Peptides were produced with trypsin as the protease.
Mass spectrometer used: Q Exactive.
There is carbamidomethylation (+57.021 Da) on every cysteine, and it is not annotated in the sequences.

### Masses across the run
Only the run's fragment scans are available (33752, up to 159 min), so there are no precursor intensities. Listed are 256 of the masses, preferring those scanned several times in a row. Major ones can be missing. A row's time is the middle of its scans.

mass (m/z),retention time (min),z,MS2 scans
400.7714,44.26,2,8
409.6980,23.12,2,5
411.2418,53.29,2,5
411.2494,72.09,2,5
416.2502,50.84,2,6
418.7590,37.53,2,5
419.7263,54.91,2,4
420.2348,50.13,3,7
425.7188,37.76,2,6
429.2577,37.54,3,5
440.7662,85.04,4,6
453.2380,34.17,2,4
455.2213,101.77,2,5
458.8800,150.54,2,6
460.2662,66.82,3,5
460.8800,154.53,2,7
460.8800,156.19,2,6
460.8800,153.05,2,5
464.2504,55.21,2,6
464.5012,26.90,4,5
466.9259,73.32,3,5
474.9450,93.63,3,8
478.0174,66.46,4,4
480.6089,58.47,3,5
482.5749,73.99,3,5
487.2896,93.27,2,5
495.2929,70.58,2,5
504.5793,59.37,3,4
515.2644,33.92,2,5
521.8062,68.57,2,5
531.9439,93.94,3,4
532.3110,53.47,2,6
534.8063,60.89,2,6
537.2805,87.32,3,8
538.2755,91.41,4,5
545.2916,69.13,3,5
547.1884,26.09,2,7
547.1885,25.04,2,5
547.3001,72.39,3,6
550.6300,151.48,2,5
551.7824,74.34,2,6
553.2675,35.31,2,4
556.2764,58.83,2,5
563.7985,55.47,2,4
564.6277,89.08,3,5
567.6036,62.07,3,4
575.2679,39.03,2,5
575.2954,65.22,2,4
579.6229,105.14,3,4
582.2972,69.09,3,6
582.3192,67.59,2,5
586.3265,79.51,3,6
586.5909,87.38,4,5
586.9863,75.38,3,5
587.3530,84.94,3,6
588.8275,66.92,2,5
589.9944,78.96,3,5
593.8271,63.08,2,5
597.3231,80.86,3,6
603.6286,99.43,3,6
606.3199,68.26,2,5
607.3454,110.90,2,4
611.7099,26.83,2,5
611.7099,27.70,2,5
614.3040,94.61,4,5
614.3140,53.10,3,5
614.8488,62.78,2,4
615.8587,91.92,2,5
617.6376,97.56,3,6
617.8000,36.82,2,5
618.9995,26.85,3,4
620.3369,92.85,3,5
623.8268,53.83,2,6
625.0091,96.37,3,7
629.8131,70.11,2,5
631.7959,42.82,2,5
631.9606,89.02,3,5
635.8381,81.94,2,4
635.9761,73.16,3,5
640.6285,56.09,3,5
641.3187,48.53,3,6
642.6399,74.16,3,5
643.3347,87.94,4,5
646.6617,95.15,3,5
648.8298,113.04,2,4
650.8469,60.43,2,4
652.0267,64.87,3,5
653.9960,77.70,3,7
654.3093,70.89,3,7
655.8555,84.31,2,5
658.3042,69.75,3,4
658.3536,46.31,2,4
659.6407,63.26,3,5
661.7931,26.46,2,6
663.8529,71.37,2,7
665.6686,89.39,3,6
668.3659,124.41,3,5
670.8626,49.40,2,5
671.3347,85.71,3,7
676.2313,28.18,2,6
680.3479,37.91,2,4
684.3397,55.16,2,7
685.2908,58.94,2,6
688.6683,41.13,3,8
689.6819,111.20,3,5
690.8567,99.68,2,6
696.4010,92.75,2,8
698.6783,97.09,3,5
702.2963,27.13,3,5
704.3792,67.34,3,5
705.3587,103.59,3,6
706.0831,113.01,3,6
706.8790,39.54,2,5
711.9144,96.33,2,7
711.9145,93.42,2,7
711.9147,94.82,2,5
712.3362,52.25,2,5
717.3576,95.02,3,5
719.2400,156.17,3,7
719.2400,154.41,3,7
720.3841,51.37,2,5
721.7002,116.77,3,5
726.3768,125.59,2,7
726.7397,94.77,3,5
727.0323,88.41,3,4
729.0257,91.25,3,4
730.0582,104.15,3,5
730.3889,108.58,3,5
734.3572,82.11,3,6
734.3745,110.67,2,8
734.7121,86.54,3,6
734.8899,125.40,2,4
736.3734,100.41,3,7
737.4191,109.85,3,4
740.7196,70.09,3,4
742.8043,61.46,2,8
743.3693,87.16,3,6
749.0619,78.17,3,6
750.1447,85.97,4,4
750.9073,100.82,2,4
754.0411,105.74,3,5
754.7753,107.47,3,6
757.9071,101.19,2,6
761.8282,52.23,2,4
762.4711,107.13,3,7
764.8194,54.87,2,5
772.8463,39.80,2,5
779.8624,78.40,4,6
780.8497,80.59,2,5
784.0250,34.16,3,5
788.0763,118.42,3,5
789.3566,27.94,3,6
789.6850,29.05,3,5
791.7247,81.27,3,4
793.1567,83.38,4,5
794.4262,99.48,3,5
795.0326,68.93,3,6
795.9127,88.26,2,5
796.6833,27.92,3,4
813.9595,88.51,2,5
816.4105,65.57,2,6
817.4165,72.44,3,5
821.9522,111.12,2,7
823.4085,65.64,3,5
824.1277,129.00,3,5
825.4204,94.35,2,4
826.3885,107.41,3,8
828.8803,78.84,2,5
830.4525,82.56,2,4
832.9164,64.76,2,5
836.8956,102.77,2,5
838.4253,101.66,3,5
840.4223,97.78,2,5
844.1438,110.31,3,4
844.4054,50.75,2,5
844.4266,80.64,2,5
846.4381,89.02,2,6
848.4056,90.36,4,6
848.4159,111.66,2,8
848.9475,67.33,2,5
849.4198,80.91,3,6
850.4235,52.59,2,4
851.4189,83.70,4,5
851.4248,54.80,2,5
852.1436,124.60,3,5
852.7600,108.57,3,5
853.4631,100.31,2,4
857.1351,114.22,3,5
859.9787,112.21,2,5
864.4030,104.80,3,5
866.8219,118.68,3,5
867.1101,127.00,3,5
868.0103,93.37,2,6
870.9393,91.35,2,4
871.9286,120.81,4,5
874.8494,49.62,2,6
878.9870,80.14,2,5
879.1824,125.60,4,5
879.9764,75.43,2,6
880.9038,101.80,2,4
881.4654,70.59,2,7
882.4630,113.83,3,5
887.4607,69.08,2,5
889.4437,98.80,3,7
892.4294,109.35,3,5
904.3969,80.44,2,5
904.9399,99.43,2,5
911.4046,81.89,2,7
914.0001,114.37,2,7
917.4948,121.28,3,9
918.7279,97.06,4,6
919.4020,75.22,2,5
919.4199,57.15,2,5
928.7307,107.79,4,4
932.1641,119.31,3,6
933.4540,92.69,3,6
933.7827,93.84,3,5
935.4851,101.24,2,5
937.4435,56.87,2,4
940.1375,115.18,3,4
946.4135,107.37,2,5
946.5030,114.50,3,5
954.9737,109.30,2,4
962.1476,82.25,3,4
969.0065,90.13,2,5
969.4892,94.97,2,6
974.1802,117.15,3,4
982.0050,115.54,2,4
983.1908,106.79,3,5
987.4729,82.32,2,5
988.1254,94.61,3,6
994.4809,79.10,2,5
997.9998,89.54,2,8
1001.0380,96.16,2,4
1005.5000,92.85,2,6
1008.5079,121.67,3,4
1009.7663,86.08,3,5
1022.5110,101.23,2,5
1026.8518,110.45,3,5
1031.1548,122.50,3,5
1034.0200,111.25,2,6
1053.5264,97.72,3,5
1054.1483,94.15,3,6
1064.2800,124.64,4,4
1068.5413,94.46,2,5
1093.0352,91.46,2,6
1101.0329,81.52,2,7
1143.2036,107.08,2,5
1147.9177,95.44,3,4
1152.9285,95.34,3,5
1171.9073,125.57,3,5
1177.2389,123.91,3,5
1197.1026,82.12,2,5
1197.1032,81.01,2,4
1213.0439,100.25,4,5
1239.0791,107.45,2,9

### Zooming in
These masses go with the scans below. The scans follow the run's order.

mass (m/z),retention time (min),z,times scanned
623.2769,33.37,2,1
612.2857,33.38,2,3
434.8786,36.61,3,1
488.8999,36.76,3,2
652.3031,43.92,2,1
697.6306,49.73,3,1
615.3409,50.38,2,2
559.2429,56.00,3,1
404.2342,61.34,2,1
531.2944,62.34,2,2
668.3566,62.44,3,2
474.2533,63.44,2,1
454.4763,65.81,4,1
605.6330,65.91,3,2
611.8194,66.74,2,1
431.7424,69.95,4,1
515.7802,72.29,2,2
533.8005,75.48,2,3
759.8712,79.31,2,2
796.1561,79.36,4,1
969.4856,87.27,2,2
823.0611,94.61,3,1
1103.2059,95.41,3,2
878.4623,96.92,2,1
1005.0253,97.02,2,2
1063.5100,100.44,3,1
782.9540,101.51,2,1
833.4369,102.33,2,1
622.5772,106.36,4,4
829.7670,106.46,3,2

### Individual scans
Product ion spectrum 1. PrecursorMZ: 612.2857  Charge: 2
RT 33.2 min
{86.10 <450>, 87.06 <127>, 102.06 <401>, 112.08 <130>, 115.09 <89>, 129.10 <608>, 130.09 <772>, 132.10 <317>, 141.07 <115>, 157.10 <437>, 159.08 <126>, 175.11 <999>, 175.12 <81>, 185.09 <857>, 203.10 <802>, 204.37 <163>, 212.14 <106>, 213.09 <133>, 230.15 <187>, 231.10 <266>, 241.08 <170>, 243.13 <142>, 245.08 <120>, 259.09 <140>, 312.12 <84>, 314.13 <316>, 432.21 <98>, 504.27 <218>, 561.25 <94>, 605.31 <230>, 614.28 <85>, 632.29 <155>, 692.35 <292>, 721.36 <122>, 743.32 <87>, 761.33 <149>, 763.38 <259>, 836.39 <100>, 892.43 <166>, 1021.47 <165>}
Assignments: 86.10: immonium L/I, 102.06: immonium E, 132.10: y(1), 141.07: internal-AS-H2O, 159.08: internal-AS, 175.11: a(2), 185.09: b(2)-H2O, 203.10: b(2), 212.14: internal-TK-H2O, 213.09: internal-TE-H2O, 230.15: internal-TK, 231.10: internal-TE, 241.08: internal-EE-H2O, 243.13: y(2)-H2O, 245.08: internal-DE, 259.09: internal-EE, 314.13: b(3)-H2O, 432.21: internal-STKD, 504.27: y(4), 605.31: y(5), 692.35: y(6), 763.38: y(7), 892.43: y(8), 1021.47: y(9)
Peptide call: TTEEASTKDEL
Assignment confidence: firm, 99%

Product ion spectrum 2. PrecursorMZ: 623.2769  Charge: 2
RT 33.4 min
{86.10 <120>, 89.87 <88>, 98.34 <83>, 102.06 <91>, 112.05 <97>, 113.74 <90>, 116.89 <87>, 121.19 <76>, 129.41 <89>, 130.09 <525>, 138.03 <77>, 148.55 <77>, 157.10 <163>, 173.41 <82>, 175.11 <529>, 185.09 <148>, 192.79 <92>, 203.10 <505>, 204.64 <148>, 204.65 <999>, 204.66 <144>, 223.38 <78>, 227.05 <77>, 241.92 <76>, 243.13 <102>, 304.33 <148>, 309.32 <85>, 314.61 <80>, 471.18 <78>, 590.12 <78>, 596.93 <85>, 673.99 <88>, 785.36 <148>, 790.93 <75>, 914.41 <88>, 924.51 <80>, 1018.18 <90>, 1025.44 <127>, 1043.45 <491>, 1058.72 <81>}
Assignments: 86.10: immonium L/I, 102.06: immonium E, 175.11: a(2), 185.09: b(2)-H2O, 203.10: b(2), 785.36: y(7), 914.41: y(8), 1025.44: y(9)-H2O, 1043.45: y(9)
Peptide call: TTEEASTKDEL with a sodium ion in place of a proton (+21.982 Da) (unlocalised)
Assignment confidence: tentative, 40%

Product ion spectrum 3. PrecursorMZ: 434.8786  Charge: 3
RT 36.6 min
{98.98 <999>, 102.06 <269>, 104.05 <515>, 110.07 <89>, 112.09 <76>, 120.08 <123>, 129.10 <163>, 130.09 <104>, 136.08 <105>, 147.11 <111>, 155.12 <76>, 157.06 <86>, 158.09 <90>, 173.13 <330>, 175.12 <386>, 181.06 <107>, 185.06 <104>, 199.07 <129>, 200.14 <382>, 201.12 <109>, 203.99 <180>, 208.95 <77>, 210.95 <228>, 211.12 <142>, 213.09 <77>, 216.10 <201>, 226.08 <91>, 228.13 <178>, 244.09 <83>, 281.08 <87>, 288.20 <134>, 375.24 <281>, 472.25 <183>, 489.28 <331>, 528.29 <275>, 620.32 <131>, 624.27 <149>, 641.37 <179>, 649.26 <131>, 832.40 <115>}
Assignments: 102.06: immonium E, 104.05: immonium M, 112.09: immonium R-NH3, 158.09: y(1)-NH3, 175.12: y(1), 216.10: a(2), 226.08: b(2)-H2O, 244.09: b(2), 288.20: y(2), 375.24: y(3), 472.25: y(4)-NH3, 489.28: y(4), 620.32: y(5), 832.40: y(7)
Peptide call: NEARPDMNSLR
Assignment confidence: firm, 99%

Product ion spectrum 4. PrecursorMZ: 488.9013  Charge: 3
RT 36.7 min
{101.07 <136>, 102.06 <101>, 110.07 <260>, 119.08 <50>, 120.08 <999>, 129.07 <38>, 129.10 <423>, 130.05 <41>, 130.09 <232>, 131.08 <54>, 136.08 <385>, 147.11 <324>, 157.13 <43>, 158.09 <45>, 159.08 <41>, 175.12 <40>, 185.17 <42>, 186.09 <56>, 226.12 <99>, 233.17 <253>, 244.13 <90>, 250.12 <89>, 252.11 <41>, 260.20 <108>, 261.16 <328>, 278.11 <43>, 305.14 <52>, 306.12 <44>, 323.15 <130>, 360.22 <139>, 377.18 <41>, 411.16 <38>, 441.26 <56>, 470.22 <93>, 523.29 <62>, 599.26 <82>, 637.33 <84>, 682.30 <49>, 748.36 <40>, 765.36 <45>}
Assignments: 101.07: immonium Q, 102.06: immonium E, 110.07: immonium H, 120.08: immonium F, 129.10: y(1)-H2O, 130.09: y(1)-NH3, 131.08: y(2)++, 136.08: immonium Y, 147.11: y(1), 158.09: a(2), 186.09: b(2), 244.13: y(2)-NH3, 250.12: internal-NY-CO, 252.11: internal-NH, 261.16: y(2), 278.11: internal-NY, 305.14: b(3)-H2O, 306.12: b(3)-NH3, 323.15: b(3), 360.22: y(3), 377.18: internal-NYV, 470.22: b(4), 523.29: y(4), 599.26: b(5), 637.33: y(5), 682.30: b(6)-H2O, 748.36: y(6)-NH3
Peptide call: ANHFETQNYVNK
Assignment confidence: firm, 99%

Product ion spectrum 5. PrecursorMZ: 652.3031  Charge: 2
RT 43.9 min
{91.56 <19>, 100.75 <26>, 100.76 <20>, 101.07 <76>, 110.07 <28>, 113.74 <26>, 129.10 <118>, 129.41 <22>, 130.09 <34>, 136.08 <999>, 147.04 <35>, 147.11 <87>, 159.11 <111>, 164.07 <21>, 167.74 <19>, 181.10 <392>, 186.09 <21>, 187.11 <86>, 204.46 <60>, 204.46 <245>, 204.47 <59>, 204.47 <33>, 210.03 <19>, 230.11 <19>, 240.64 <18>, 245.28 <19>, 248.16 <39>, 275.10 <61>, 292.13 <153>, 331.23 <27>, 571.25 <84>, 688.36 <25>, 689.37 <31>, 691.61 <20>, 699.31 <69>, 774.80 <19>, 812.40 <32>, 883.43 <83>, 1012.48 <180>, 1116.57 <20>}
Assignments: 101.07: immonium Q, 129.10: y(1)-H2O, 130.09: y(1)-NH3, 136.08: immonium Y, 147.11: y(1), 248.16: y(2), 275.10: b(2)-NH3, 292.13: b(2), 571.25: y(4), 699.31: y(5), 812.40: y(6), 883.43: y(7), 1012.48: y(8)
Peptide call: YQEAIQCYTK
Assignment confidence: firm, 99%

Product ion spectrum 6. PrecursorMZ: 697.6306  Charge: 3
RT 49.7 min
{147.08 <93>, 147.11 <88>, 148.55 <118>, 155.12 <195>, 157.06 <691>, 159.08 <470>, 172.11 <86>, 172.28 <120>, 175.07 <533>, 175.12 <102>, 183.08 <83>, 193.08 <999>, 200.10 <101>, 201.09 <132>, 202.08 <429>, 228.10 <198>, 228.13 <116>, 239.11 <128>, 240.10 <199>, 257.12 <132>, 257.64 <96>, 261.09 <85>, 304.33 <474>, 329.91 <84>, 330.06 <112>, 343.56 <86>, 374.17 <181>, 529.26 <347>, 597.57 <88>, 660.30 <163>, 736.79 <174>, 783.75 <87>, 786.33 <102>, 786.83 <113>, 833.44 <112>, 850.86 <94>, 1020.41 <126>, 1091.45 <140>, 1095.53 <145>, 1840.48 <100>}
Assignments: 175.07: y(2)-H2O, 193.08: y(2), 374.17: y(4)-H2O, 529.26: b(5), 660.30: b(6), 736.79: b(13)++, 786.33: b(14)++, 786.83: b(14)++ 13C, 1020.41: b(9), 1091.45: b(10)
Peptide call: KAAEEMMNDAHDEVQQASS
Assignment confidence: good, 90%

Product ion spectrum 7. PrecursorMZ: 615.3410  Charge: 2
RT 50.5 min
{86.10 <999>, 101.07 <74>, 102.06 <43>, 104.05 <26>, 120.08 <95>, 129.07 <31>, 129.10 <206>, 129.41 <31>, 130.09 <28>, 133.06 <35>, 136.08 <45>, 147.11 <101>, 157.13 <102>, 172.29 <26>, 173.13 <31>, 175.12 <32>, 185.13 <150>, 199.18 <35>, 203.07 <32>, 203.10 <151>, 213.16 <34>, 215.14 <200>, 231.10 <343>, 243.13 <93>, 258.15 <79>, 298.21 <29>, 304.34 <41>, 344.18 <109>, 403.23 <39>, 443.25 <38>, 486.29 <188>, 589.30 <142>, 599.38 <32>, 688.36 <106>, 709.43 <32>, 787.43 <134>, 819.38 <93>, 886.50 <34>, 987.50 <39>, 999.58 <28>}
Assignments: 86.10: immonium L/I, 101.07: internal-GA-CO, 102.06: immonium E, 129.07: internal-GA, 129.10: y(1)-H2O, 130.09: y(1)-NH3, 147.11: y(1), 203.10: a(2), 213.16: internal-LV, 215.14: internal-EL-CO, 231.10: b(2), 243.13: internal-EL, 258.15: y(3)-NH3, 298.21: internal-VVV, 344.18: b(3), 403.23: y(5), 443.25: b(4), 589.30: y(7), 688.36: y(8), 787.43: y(9), 886.50: y(10), 999.58: y(11)
Peptide call: TELVVVGEGAGAK
Assignment confidence: firm, 99%

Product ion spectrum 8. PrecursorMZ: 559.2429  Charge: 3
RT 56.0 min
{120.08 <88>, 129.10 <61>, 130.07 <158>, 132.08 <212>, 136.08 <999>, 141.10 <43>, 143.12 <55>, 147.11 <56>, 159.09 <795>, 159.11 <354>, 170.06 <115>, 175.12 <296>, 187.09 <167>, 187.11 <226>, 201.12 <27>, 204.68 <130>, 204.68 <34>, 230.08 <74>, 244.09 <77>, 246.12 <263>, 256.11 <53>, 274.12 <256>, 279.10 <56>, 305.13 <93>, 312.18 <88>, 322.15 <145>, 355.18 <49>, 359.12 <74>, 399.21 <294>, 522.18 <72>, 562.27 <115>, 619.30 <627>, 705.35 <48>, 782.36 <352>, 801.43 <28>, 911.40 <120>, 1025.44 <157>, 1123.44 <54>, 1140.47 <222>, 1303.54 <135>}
Assignments: 136.08: immonium Y, 159.09: immonium W, 159.11: a(2), 175.12: y(1), 187.11: b(2), 230.08: internal-DN, 244.09: internal-NE, 246.12: internal-SW-CO, 256.11: internal-SW-H2O, 274.12: internal-SW, 279.10: internal-YD, 312.18: y(2), 355.18: b(3)-H2O, 359.12: internal-DNE, 399.21: y(3), 522.18: internal-YDNE, 562.27: y(4), 619.30: y(5), 782.36: y(6), 911.40: y(7), 1025.44: y(8), 1123.44: y(9)-NH3, 1140.47: y(9), 1303.54: y(10)
Peptide call: VSWYDNEYGYSHR
Assignment confidence: firm, 99%

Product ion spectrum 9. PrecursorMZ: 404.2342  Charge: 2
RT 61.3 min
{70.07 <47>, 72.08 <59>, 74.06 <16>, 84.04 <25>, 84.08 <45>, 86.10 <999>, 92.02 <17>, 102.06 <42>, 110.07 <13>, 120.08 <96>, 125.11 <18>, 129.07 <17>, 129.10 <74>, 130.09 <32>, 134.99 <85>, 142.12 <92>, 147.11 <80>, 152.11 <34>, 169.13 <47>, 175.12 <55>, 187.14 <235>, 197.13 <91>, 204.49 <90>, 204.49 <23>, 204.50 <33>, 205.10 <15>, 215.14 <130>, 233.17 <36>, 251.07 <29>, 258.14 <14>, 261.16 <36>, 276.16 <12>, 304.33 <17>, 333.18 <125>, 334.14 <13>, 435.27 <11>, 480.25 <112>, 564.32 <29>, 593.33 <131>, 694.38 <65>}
Assignments: 74.06: immonium T, 84.04: immonium E-H2O, 84.08: immonium K-NH3, 86.10: immonium L/I, 102.06: immonium E, 120.08: immonium F, 129.10: y(1)-H2O, 130.09: y(1)-NH3, 147.11: y(1), 187.14: a(2), 197.13: b(2)-H2O, 205.10: internal-FG, 215.14: b(2), 233.17: internal-LF-CO, 258.14: y(2)-H2O, 261.16: internal-LF, 276.16: y(2), 333.18: y(3), 334.14: internal-FGE, 480.25: y(4), 593.33: y(5), 694.38: y(6)
Peptide call: LTLFGEK
Assignment confidence: firm, 99%

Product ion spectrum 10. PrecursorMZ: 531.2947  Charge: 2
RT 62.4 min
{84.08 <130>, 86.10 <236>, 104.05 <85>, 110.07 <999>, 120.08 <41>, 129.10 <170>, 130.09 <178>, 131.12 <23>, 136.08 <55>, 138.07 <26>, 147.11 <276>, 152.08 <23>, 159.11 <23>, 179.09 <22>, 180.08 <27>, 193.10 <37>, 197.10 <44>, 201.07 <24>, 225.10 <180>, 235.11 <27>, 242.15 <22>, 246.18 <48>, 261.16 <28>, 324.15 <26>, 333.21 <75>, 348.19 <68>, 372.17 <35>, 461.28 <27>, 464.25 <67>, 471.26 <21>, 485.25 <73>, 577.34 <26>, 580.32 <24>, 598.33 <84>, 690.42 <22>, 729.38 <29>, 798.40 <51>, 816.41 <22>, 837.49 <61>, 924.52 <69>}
Assignments: 84.08: immonium K-NH3, 86.10: immonium L/I, 104.05: immonium M, 110.07: immonium H, 120.08: immonium F, 129.10: y(1)-H2O, 130.09: y(1)-NH3, 147.11: y(1), 197.10: a(2), 225.10: b(2), 235.11: internal-SF, 246.18: y(2), 261.16: internal-FL, 333.21: y(3), 348.19: internal-SFL, 372.17: b(3), 461.28: internal-SFLI, 464.25: y(4), 485.25: b(4), 577.34: y(5), 580.32: b(5)-H2O, 598.33: b(5), 690.42: y(6), 729.38: b(6), 798.40: b(7)-H2O, 816.41: b(7), 837.49: y(7), 924.52: y(8)
Peptide call: HSFLIMSVK
Assignment confidence: firm, 99%

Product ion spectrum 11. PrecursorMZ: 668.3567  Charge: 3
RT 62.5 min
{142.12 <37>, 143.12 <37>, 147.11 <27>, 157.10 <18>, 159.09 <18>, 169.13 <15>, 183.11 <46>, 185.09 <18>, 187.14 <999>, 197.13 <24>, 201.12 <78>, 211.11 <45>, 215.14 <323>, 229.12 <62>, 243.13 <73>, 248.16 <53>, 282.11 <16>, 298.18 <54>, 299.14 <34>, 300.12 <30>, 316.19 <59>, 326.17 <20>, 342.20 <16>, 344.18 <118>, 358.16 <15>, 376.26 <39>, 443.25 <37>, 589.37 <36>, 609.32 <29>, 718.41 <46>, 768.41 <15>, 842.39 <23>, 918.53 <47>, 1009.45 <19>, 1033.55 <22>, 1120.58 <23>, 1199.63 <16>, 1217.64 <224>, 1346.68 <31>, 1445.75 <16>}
Assignments: 147.11: y(1), 157.10: internal-PS-CO, 183.11: internal-SI-H2O, 185.09: internal-PS, 187.14: a(2), 197.13: b(2)-H2O, 201.12: internal-SI, 211.11: internal-EV-H2O, 215.14: b(2), 229.12: internal-EV, 243.13: internal-LE, 248.16: y(2), 282.11: internal-PSD-H2O, 298.18: b(3)-H2O, 300.12: internal-PSD, 316.19: b(3), 326.17: internal-VEP, 342.20: internal-LEV, 344.18: internal-TLE, 358.16: internal-EVE, 376.26: y(3), 443.25: internal-TLEV, 589.37: y(5), 609.32: y(11)++, 718.41: y(6), 768.41: b(7)-H2O, 918.53: y(8), 1033.55: y(9), 1120.58: y(10), 1199.63: y(11)-H2O, 1217.64: y(11), 1346.68: y(12), 1445.75: y(13)
Peptide call: TITLEVEPSDSIENVKTK
Assignment confidence: firm, 99%

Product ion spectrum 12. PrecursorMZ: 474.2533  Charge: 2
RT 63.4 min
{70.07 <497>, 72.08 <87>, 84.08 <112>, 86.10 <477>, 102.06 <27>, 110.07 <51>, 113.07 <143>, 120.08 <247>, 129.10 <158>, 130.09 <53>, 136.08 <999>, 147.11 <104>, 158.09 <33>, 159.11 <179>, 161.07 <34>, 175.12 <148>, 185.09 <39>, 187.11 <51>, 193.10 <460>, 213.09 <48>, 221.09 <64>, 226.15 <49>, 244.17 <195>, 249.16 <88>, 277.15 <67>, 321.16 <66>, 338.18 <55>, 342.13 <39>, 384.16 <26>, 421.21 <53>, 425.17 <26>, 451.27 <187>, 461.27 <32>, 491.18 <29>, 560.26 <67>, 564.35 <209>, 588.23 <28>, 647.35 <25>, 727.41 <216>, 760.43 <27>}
Assignments: 86.10: immonium L/I, 136.08: immonium Y, 158.09: y(1)-NH3, 175.12: y(1), 193.10: a(2), 221.09: b(2), 249.16: internal-YL-CO, 277.15: internal-YL, 321.16: y(2)-NH3, 338.18: y(2), 384.16: b(3), 451.27: y(3), 564.35: y(4), 727.41: y(5)
Peptide call: GYYLIYR
Assignment confidence: firm, 98%

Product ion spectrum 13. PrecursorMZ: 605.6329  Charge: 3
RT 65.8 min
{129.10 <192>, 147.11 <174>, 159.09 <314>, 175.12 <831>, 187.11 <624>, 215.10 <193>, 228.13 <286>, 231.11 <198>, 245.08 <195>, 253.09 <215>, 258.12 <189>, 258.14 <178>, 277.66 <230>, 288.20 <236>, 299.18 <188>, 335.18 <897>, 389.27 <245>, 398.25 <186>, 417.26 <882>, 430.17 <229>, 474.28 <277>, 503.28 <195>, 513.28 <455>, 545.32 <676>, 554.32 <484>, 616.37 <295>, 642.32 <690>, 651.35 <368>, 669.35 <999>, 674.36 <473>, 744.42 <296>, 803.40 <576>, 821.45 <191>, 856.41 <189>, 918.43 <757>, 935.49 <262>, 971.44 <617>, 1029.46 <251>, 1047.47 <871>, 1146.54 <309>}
Assignments: 159.09: immonium W, 175.12: y(1), 187.11: internal-DV-CO, 215.10: internal-DV, 245.08: internal-ED, 253.09: internal-HD, 258.12: internal-AW, 277.66: b(4)++, 288.20: y(2), 335.18: b(5)++, 389.27: a(3), 417.26: b(3), 474.28: y(3), 545.32: y(4), 554.32: b(4), 669.35: b(5), 674.36: y(5), 803.40: y(6), 918.43: y(7), 1029.46: y(8)-H2O, 1047.47: y(8), 1146.54: y(9)
Peptide call: RFLHDVEDEEAWIR
Assignment confidence: firm, 99%

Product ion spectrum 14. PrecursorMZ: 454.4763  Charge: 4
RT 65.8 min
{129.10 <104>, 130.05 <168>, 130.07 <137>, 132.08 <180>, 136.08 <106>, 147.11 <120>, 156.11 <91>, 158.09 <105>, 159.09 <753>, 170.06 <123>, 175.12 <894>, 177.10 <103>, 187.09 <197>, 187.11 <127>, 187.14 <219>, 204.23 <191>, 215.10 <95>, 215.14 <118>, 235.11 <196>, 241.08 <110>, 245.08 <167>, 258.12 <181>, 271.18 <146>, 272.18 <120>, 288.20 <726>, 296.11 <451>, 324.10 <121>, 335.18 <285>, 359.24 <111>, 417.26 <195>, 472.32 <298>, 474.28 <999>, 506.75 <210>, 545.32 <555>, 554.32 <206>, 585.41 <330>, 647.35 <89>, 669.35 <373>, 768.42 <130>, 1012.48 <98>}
Same neutral mass as scan 13, in a different charge state and at about the same time. The peaks in common include that scan's b(3), b(4), b(5), b(5)++, y(1), y(2), y(3) and y(4).
Assignments: 158.09: y(1)-NH3, 159.09: immonium W, 175.12: y(1), 187.11: internal-DV-CO, 215.10: internal-DV, 245.08: internal-ED, 258.12: internal-AW, 271.18: y(2)-NH3, 288.20: y(2), 335.18: b(5)++, 417.26: b(3), 474.28: y(3), 506.75: b(8)++, 545.32: y(4), 554.32: b(4), 669.35: b(5), 768.42: b(6), 1012.48: b(8)
Peptide call: RFLHDVEDEEAWIR
Assignment confidence: firm, 99%

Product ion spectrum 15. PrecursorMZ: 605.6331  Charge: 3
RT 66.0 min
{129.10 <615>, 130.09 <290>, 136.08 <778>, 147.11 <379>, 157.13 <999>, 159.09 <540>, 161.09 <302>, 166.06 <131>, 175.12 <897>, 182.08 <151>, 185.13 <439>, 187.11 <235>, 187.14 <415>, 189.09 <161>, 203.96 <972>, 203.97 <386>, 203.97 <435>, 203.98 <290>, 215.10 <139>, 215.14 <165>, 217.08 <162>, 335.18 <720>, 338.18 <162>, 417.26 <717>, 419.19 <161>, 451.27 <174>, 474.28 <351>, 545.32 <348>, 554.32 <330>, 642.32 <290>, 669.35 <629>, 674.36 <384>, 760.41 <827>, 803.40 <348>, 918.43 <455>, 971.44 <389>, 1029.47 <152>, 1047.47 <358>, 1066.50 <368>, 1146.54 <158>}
Same precursor as scan 13 and at about the same time. Recurring here: that scan's y(1), y(3), y(4), y(5), y(6), y(7), y(8) and y(9).
Assignments: 159.09: immonium W, 175.12: y(1), 335.18: b(5)++, 417.26: b(3), 474.28: y(3), 545.32: y(4), 554.32: b(4), 669.35: b(5), 674.36: y(5), 803.40: y(6), 918.43: y(7), 1029.47: y(8)-H2O, 1047.47: y(8), 1146.54: y(9)
Peptide call: RFLHDVEDEEAWIR
Assignment confidence: firm, 99%

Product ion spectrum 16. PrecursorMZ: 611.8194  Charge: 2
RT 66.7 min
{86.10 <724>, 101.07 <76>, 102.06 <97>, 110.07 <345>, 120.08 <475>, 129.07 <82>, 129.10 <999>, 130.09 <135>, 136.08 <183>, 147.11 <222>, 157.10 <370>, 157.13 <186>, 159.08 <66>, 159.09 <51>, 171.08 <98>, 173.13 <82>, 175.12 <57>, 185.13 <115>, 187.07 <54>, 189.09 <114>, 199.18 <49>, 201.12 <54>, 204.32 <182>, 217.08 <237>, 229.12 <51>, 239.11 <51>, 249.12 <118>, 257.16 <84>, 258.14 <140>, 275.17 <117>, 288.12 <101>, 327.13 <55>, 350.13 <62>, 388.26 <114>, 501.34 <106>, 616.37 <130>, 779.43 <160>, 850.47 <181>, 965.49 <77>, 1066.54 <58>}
Assignments: 86.10: immonium L/I, 101.07: immonium Q, 129.10: a(2), 130.09: y(1)-NH3, 136.08: immonium Y, 147.11: y(1), 157.10: b(2), 159.08: internal-DA-CO, 173.13: internal-VT-CO, 187.07: internal-DA, 189.09: internal-TD-CO, 201.12: internal-VT, 217.08: internal-TD, 229.12: internal-DL, 257.16: y(2)-H2O, 258.14: b(3), 275.17: y(2), 288.12: internal-TDA, 350.13: internal-DAY, 388.26: y(3), 501.34: y(4), 616.37: y(5), 779.43: y(6), 850.47: y(7), 965.49: y(8), 1066.54: y(9)
Peptide call: GVTDAYDLLQK
Assignment confidence: firm, 99%

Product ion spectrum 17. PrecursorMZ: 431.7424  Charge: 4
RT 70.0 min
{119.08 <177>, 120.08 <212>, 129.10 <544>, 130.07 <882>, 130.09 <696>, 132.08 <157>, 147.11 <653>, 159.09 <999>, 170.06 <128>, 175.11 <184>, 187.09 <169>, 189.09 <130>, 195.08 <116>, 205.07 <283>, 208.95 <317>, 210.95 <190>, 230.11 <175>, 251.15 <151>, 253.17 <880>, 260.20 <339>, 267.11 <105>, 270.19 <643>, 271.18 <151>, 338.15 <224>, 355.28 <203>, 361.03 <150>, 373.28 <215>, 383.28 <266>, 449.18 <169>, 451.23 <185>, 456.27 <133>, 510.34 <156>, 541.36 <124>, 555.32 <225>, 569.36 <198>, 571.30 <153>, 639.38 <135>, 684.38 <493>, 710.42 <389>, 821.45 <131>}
Assignments: 129.10: y(1)-H2O, 130.09: y(1)-NH3, 147.11: y(1), 159.09: immonium W, 230.11: internal-TQ, 251.15: internal-HL, 253.17: b(2)-NH3, 260.20: y(2), 267.11: internal-EH, 270.19: b(2), 338.15: internal-AEH, 355.28: a(3), 373.28: y(3), 383.28: b(3), 451.23: b(11)+++, 456.27: internal-RIW, 510.34: y(4), 541.36: a(4), 569.36: b(4), 571.30: internal-RIWD, 639.38: y(5), 684.38: b(5), 710.42: y(6), 821.45: y(7)-NH3
Peptide call: IRIWDTTQAEHLLK
Assignment confidence: firm, 99%

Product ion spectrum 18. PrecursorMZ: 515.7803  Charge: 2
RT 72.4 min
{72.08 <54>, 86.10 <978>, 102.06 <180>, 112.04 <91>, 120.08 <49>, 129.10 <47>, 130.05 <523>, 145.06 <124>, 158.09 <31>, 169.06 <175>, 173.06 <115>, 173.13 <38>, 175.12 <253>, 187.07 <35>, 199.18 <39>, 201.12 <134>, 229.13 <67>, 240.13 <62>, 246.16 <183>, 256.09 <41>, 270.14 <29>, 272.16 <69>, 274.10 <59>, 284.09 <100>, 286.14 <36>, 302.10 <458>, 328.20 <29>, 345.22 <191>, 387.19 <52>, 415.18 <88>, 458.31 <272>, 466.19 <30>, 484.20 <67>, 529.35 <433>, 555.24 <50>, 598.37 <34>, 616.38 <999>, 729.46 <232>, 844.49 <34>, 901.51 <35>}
Assignments: 72.08: immonium V, 86.10: immonium L/I, 102.06: a(1), 130.05: b(1), 145.06: internal-GD-CO, 158.09: y(1)-NH3, 169.06: b(2)-H2O, 173.06: internal-GD, 173.13: internal-LS-CO, 175.12: y(1), 187.07: b(2), 201.12: internal-LS, 229.13: y(2)-NH3, 246.16: y(2), 272.16: internal-LSA, 274.10: a(3), 284.09: b(3)-H2O, 286.14: internal-GDL, 302.10: b(3), 328.20: y(3)-NH3, 345.22: y(3), 387.19: a(4), 415.18: b(4), 458.31: y(4), 484.20: b(5)-H2O, 529.35: y(5), 555.24: b(6)-H2O, 598.37: y(6)-H2O, 616.38: y(6), 729.46: y(7), 844.49: y(8), 901.51: y(9)
Peptide call: [+42.0106]-SGDLSALVAR
Assignment confidence: firm, 99%

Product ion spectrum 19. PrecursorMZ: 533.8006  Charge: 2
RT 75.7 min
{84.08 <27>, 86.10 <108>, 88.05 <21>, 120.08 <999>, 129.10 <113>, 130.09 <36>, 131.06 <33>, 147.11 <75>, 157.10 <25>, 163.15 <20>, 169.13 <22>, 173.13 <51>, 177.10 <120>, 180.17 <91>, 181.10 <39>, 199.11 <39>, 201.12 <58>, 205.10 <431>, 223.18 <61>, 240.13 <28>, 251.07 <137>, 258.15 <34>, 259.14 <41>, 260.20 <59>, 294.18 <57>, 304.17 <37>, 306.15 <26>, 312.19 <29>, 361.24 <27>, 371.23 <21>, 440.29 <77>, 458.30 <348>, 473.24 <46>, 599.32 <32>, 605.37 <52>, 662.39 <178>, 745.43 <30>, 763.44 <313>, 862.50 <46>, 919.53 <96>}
Assignments: 84.08: immonium K-NH3, 86.10: immonium L/I, 120.08: immonium F, 129.10: y(1)-H2O, 130.09: y(1)-NH3, 147.11: y(1), 157.10: internal-GV, 173.13: internal-VT-CO, 177.10: a(2), 181.10: internal-PT-H2O, 199.11: internal-PT, 201.12: internal-VT, 205.10: b(2), 240.13: internal-GVT-H2O, 258.15: internal-GVT, 260.20: y(2), 294.18: y(5)-H2O++, 304.17: b(3), 306.15: internal-TGF, 312.19: internal-PTL, 361.24: y(3), 440.29: y(4)-H2O, 458.30: y(4), 605.37: y(5), 662.39: y(6), 745.43: y(7)-H2O, 763.44: y(7), 862.50: y(8), 919.53: y(9)
Peptide call: FGVTGFPTLK
Assignment confidence: firm, 99%

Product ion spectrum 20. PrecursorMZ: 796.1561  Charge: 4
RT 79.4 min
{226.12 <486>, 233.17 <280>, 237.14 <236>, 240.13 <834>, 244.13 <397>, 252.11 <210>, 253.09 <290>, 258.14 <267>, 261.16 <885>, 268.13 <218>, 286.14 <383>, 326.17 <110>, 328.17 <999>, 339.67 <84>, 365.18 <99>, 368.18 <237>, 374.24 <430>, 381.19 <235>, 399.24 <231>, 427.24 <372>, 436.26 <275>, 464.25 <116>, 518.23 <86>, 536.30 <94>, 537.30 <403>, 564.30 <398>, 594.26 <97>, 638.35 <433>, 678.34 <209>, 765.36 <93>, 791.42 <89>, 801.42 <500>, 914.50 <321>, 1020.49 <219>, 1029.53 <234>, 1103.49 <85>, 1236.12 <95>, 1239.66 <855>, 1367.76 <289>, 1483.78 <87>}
Assignments: 237.14: internal-VH, 244.13: y(2)-NH3, 252.11: internal-HN, 253.09: internal-HD, 258.14: a(3), 261.16: y(2), 268.13: b(3)-H2O, 286.14: b(3), 326.17: internal-PLD, 328.17: internal-PVM, 365.18: b(4)-H2O, 368.18: internal-MVH, 374.24: y(3), 381.19: internal-HDK, 427.24: internal-VPVM, 464.25: b(5)-H2O, 537.30: y(4), 564.30: internal-PVMVH, 638.35: y(5), 678.34: internal-PVMVHN, 801.42: y(6), 914.50: y(7), 1020.49: b(19)++, 1029.53: y(8), 1239.66: y(10), 1367.76: y(11)
Peptide call: EGVPVMVHNLNDGTVHDKPLDIYTYLNK
Assignment confidence: good, 90%

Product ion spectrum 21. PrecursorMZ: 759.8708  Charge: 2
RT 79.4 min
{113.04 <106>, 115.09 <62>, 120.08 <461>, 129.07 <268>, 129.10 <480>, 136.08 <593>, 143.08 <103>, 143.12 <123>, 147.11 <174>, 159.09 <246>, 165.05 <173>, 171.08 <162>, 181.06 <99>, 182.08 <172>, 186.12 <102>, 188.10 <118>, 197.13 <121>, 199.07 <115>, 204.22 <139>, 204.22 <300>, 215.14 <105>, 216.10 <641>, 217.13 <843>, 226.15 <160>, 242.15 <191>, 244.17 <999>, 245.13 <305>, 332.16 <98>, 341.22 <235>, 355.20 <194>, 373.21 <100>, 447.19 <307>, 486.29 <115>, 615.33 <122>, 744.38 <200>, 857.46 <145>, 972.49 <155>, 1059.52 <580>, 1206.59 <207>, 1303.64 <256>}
Assignments: 120.08: immonium F, 129.10: y(1)-H2O, 147.11: y(1), 188.10: a(2), 199.07: b(2)-NH3, 216.10: b(2), 217.13: internal-PF-CO, 226.15: y(2)-H2O, 244.17: y(2), 245.13: internal-PF, 332.16: internal-PFS, 355.20: y(3)-H2O, 373.21: y(3), 447.19: internal-PFSD, 486.29: y(4), 615.33: y(5), 744.38: y(6), 857.46: y(7), 972.49: y(8), 1059.52: y(9), 1206.59: y(10), 1303.64: y(11)
Peptide call: TNPFSDIEEIEPK
Assignment confidence: firm, 99%

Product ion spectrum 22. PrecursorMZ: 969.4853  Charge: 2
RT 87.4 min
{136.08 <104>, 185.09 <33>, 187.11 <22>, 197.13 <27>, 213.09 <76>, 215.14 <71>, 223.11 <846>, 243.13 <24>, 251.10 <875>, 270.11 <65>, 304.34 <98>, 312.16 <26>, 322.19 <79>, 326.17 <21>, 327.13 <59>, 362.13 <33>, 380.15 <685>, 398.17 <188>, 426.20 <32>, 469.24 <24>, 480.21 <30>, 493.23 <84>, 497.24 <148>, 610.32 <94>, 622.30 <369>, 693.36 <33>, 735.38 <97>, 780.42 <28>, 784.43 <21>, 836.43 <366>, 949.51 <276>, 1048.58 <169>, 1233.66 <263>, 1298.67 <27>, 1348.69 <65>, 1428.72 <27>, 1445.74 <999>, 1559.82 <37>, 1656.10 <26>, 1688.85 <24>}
Assignments: 136.08: immonium Y, 215.14: internal-EL-CO, 223.11: a(2), 243.13: internal-EL, 251.10: b(2), 362.13: b(3)-H2O, 380.15: b(3), 493.23: b(4), 1428.72: y(12)-NH3, 1445.74: y(12)
Peptide call: SYELEPGQHVRLPCPR
Assignment confidence: fair, 65%

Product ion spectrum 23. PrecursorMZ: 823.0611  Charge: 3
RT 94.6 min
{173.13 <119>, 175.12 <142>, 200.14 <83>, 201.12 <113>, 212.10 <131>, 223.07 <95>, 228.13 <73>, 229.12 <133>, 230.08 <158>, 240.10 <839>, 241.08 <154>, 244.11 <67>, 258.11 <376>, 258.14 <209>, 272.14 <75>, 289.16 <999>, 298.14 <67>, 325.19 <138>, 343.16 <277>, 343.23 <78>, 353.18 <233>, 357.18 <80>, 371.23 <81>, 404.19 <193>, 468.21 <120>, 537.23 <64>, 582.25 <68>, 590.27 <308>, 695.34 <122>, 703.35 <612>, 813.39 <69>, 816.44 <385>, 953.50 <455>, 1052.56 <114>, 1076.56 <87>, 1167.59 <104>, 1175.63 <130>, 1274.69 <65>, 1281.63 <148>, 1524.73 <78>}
Assignments: 175.12: y(1), 200.14: internal-NL-CO, 201.12: internal-LD-CO, 228.13: internal-NL, 229.12: internal-LD, 230.08: internal-DN, 240.10: b(2)-H2O, 241.08: b(2)-NH3, 244.11: internal-GW, 258.11: b(2), 272.14: y(2)-NH3, 289.16: y(2), 343.16: internal-LDN, 353.18: b(3)-H2O, 357.18: internal-QLD, 404.19: y(3), 468.21: b(4)-H2O, 582.25: b(5)-H2O, 590.27: y(4), 695.34: b(6)-H2O, 703.35: y(5), 813.39: y(13)++, 816.44: y(6), 953.50: y(7), 1052.56: y(8), 1167.59: y(9), 1281.63: y(10), 1524.73: y(12)
Peptide call: EQLDNLETGWNDVHILWDNR
Assignment confidence: firm, 99%

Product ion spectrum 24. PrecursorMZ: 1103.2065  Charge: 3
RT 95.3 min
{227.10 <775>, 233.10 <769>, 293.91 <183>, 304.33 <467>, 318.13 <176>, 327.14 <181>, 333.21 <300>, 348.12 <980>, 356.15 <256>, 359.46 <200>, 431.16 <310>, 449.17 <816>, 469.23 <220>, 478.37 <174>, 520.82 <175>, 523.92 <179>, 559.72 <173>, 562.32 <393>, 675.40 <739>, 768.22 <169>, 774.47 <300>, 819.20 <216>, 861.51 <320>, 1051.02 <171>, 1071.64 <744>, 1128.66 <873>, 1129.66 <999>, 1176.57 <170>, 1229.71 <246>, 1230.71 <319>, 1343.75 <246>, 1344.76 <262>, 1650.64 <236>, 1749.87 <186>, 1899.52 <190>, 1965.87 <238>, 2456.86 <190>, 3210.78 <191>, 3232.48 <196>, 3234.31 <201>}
Assignments: 227.10: internal-PE, 233.10: internal-MT, 333.21: y(3), 348.12: b(3), 356.15: internal-PEE, 431.16: b(4)-H2O, 449.17: b(4), 469.23: internal-PEEL, 562.32: y(5), 675.40: y(6), 774.47: y(7), 861.51: y(8), 1071.64: y(10), 1128.66: y(11), 1129.66: y(11) 13C, 1229.71: y(12), 1230.71: y(12) 13C, 1343.75: y(13), 1344.76: y(13) 13C
Peptide call: SEMTPEELTQREQEEFNTGPLSVLTQSVK
Assignment confidence: good, 90%

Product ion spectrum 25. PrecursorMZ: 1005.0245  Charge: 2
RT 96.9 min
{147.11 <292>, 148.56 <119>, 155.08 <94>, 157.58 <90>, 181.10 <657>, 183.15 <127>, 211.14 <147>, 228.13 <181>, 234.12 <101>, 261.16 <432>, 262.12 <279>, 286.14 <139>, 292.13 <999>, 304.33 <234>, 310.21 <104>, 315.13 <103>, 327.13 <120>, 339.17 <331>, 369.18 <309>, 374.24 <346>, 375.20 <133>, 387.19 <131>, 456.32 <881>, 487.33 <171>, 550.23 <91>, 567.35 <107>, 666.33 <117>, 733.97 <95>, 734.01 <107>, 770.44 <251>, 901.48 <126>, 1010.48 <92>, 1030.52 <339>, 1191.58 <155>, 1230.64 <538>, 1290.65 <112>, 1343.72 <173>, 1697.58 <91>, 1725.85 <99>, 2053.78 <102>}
Assignments: 147.11: y(1), 183.15: internal-PL-CO, 211.14: internal-PL, 228.13: internal-LN, 234.12: internal-NF-CO, 262.12: internal-NF, 292.13: b(2), 310.21: internal-PLV, 315.13: internal-GEQ, 375.20: internal-LNF, 456.32: y(4), 567.35: y(5)-NH3, 666.33: b(5), 770.44: y(7), 901.48: y(8), 1030.52: y(9), 1230.64: y(11), 1343.72: y(12)
Peptide call: YQLNFLSIEMGEQPLVK
Assignment confidence: firm, 99%

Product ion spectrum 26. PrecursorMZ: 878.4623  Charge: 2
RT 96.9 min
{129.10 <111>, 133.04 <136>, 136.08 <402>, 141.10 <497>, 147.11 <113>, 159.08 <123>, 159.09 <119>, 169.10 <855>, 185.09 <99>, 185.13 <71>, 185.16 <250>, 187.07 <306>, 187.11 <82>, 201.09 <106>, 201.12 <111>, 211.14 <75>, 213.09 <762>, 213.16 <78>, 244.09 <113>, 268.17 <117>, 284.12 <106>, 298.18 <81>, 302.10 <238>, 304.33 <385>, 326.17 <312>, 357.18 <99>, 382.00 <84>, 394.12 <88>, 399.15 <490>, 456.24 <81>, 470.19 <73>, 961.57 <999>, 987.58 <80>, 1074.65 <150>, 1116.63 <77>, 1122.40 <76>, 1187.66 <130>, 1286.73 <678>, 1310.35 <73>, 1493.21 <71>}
Assignments: 129.10: y(1)-H2O, 147.11: y(1), 159.08: a(2), 187.07: b(2), 284.12: internal-ADP, 302.10: b(3), 326.17: internal-PDI, 399.15: b(4), 470.19: b(5), 961.57: y(9), 1074.65: y(10), 1286.73: y(12)
Peptide call: DADPAPDIPFSGLSILK
Assignment confidence: good, 90%

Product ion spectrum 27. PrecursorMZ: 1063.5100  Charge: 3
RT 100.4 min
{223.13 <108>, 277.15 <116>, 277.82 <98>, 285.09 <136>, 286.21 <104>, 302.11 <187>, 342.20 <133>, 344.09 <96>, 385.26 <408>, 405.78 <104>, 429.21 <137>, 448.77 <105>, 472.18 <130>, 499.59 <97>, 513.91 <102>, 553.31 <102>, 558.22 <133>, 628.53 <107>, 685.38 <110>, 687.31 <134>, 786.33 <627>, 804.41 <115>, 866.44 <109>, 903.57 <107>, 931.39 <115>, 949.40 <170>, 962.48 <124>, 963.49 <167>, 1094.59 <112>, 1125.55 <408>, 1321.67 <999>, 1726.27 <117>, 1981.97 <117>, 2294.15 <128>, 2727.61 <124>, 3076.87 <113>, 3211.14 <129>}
Assignments: 385.26: y(3), 685.38: y(5), 687.31: b(6), 962.48: y(8), 963.49: y(8) 13C, 1125.55: y(9), 1321.67: y(11)
Peptide call: GLWDNTLTVFCSDNGGKPVYGGYNWPLR at M+2
Assignment confidence: tentative, 55%

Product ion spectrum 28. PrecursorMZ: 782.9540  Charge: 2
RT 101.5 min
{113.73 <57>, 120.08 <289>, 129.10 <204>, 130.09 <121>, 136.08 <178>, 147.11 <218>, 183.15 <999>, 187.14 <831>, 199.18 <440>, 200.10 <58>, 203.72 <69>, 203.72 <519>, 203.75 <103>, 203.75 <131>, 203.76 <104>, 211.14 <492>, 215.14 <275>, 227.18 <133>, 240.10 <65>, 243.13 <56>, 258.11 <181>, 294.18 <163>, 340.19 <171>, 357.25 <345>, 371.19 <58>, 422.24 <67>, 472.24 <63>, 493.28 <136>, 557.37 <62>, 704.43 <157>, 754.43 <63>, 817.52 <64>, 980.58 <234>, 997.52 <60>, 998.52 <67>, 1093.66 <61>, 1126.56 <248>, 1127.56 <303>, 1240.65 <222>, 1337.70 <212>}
Assignments: 120.08: immonium F, 129.10: y(1)-H2O, 130.09: y(1)-NH3, 136.08: immonium Y, 147.11: y(1), 187.14: a(2), 215.14: b(2), 357.25: y(3), 371.19: internal-LEQ, 472.24: b(4), 557.37: y(5), 704.43: y(6), 817.52: y(7), 980.58: y(8), 1093.66: y(9)
Peptide call: TLEQIYLFSLPIK
Assignment confidence: firm, 99%

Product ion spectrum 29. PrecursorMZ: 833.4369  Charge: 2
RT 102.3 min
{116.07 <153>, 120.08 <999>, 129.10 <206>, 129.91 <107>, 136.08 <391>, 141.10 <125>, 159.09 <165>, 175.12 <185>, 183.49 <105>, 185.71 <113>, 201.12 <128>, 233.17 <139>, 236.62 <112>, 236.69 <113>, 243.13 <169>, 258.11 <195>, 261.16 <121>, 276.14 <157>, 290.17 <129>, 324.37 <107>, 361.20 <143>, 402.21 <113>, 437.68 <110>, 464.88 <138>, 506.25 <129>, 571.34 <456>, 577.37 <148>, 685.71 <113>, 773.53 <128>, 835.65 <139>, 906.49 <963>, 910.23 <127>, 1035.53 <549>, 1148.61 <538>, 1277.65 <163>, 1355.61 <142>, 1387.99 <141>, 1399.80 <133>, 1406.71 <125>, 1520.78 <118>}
Assignments: 120.08: immonium F, 159.09: immonium W, 175.12: y(1), 233.17: a(2), 243.13: internal-EL, 258.11: internal-QE, 261.16: b(2), 276.14: internal-FQ, 361.20: y(2), 571.34: y(4), 906.49: y(7), 1035.53: y(8), 1148.61: y(9), 1277.65: y(10)
Peptide call: LFQELESFTPLWR
Assignment confidence: firm, 99%

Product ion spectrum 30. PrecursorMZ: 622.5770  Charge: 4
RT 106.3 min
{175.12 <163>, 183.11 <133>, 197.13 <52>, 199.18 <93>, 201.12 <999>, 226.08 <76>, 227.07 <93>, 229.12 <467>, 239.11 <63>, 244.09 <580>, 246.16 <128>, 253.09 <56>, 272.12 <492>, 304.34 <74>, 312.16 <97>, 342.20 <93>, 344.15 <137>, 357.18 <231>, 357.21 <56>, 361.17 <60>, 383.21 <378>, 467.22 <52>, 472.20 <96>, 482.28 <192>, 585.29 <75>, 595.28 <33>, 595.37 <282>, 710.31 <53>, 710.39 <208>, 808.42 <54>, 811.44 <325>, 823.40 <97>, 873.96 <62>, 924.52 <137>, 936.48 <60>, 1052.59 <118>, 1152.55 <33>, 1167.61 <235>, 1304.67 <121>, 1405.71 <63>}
Assignments: 175.12: y(1), 201.12: internal-DL-CO, 229.12: internal-DL, 239.11: internal-TH, 244.09: internal-DQ, 246.16: y(2), 253.09: internal-HD, 272.12: b(3), 342.20: internal-LLD, 344.15: internal-DLD, 357.18: internal-LDQ, 383.21: y(3), 467.22: internal-DLTH, 472.20: internal-DLDQ, 482.28: y(4), 595.37: y(5), 710.39: y(6), 808.42: y(14)-H2O++, 811.44: y(7), 873.96: y(15)++, 924.52: y(8), 1052.59: y(9), 1167.61: y(10), 1304.67: y(11), 1405.71: y(12)
Peptide call: GVDLDQLLDLTHDQLTDLVHAR
Assignment confidence: firm, 99%

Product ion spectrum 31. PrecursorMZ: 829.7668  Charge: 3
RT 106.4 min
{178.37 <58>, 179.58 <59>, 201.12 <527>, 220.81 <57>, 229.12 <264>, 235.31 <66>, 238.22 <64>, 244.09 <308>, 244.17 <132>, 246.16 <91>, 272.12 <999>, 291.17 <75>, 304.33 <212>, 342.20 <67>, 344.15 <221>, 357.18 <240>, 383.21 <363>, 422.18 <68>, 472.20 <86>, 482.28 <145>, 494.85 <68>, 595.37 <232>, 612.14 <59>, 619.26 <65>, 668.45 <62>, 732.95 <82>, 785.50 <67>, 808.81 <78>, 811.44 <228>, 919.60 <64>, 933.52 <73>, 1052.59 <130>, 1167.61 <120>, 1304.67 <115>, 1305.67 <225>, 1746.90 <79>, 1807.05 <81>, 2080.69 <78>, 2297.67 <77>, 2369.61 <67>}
Same neutral mass as scan 30, in a different charge state and at about the same time. The peaks in common include scan 30's y(2), y(3), y(4), y(5), y(7), y(9), y(10) and y(11).
Assignments: 201.12: internal-DL-CO, 229.12: internal-DL, 244.09: internal-DQ, 246.16: y(2), 272.12: b(3), 342.20: internal-LLD, 344.15: internal-DLD, 357.18: internal-LDQ, 383.21: y(3), 472.20: internal-DLDQ, 482.28: y(4), 595.37: y(5), 811.44: y(7), 1052.59: y(9), 1167.61: y(10), 1304.67: y(11), 1746.90: y(15)
Peptide call: GVDLDQLLDLTHDQLTDLVHAR
Assignment confidence: good, 90%

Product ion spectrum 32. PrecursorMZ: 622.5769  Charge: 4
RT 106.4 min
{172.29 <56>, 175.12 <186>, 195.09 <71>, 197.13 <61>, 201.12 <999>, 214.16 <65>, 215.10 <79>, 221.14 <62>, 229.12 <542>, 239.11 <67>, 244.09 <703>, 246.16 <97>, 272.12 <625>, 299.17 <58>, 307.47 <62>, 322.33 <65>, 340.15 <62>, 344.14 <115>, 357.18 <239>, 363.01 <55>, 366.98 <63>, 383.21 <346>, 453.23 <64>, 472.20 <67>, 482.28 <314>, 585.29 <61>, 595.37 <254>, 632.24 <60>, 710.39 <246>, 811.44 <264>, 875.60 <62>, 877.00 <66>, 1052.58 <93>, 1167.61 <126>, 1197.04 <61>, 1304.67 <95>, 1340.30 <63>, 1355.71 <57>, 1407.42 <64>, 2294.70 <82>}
The same neutral mass as scan 31, in a different charge state and at about the same time. The peaks in common include scan 31's y(2), y(3), y(4), y(5), y(7), y(9), y(10) and y(11).
Assignments: 175.12: y(1), 246.16: y(2), 272.12: b(3), 344.14: internal-DLD, 357.18: internal-LDQ, 383.21: y(3), 472.20: internal-DLDQ, 482.28: y(4), 595.37: y(5), 710.39: y(6), 811.44: y(7), 1052.58: y(9), 1167.61: y(10), 1304.67: y(11)
Peptide call: GVDLDQLLDLTHDQLTDLVHAR
Assignment confidence: firm, 99%

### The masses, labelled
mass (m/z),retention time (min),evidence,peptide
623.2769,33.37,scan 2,"TTEEASTKDEL plus a sodium ion in place of a proton (+21.982 Da), site not determined (only a guess)"
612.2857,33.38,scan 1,TTEEASTKDEL
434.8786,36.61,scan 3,NEARPDMNSLR
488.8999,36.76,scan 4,ANHFETQNYVNK
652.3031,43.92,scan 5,YQEAIQCYTK
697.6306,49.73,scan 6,KAAEEMMNDAHDEVQQASS
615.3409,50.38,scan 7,TELVVVGEGAGAK
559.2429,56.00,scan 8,VSWYDNEYGYSHR
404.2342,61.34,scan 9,LTLFGEK
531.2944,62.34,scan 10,HSFLIMSVK
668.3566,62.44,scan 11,TITLEVEPSDSIENVKTK
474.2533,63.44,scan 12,GYYLIYR
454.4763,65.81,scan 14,RFLHDVEDEEAWIR
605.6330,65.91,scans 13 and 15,RFLHDVEDEEAWIR
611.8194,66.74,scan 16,GVTDAYDLLQK
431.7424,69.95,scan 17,IRIWDTTQAEHLLK
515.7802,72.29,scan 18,[+42.0106]-SGDLSALVAR
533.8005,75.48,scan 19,FGVTGFPTLK
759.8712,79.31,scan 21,TNPFSDIEEIEPK
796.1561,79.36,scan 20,EGVPVMVHNLNDGTVHDKPLDIYTYLNK
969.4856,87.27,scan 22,SYELEPGQHVRLPCPR (uncertain)
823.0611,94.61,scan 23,EQLDNLETGWNDVHILWDNR
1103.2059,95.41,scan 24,SEMTPEELTQREQEEFNTGPLSVLTQSVK
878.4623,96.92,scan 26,DADPAPDIPFSGLSILK
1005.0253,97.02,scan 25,YQLNFLSIEMGEQPLVK
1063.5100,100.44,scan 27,GLWDNTLTVFCSDNGGKPVYGGYNWPLR at M+2 (uncertain)
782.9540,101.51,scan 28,TLEQIYLFSLPIK
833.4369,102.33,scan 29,LFQELESFTPLWR
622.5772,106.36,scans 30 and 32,GVDLDQLLDLTHDQLTDLVHAR
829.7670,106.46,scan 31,GVDLDQLLDLTHDQLTDLVHAR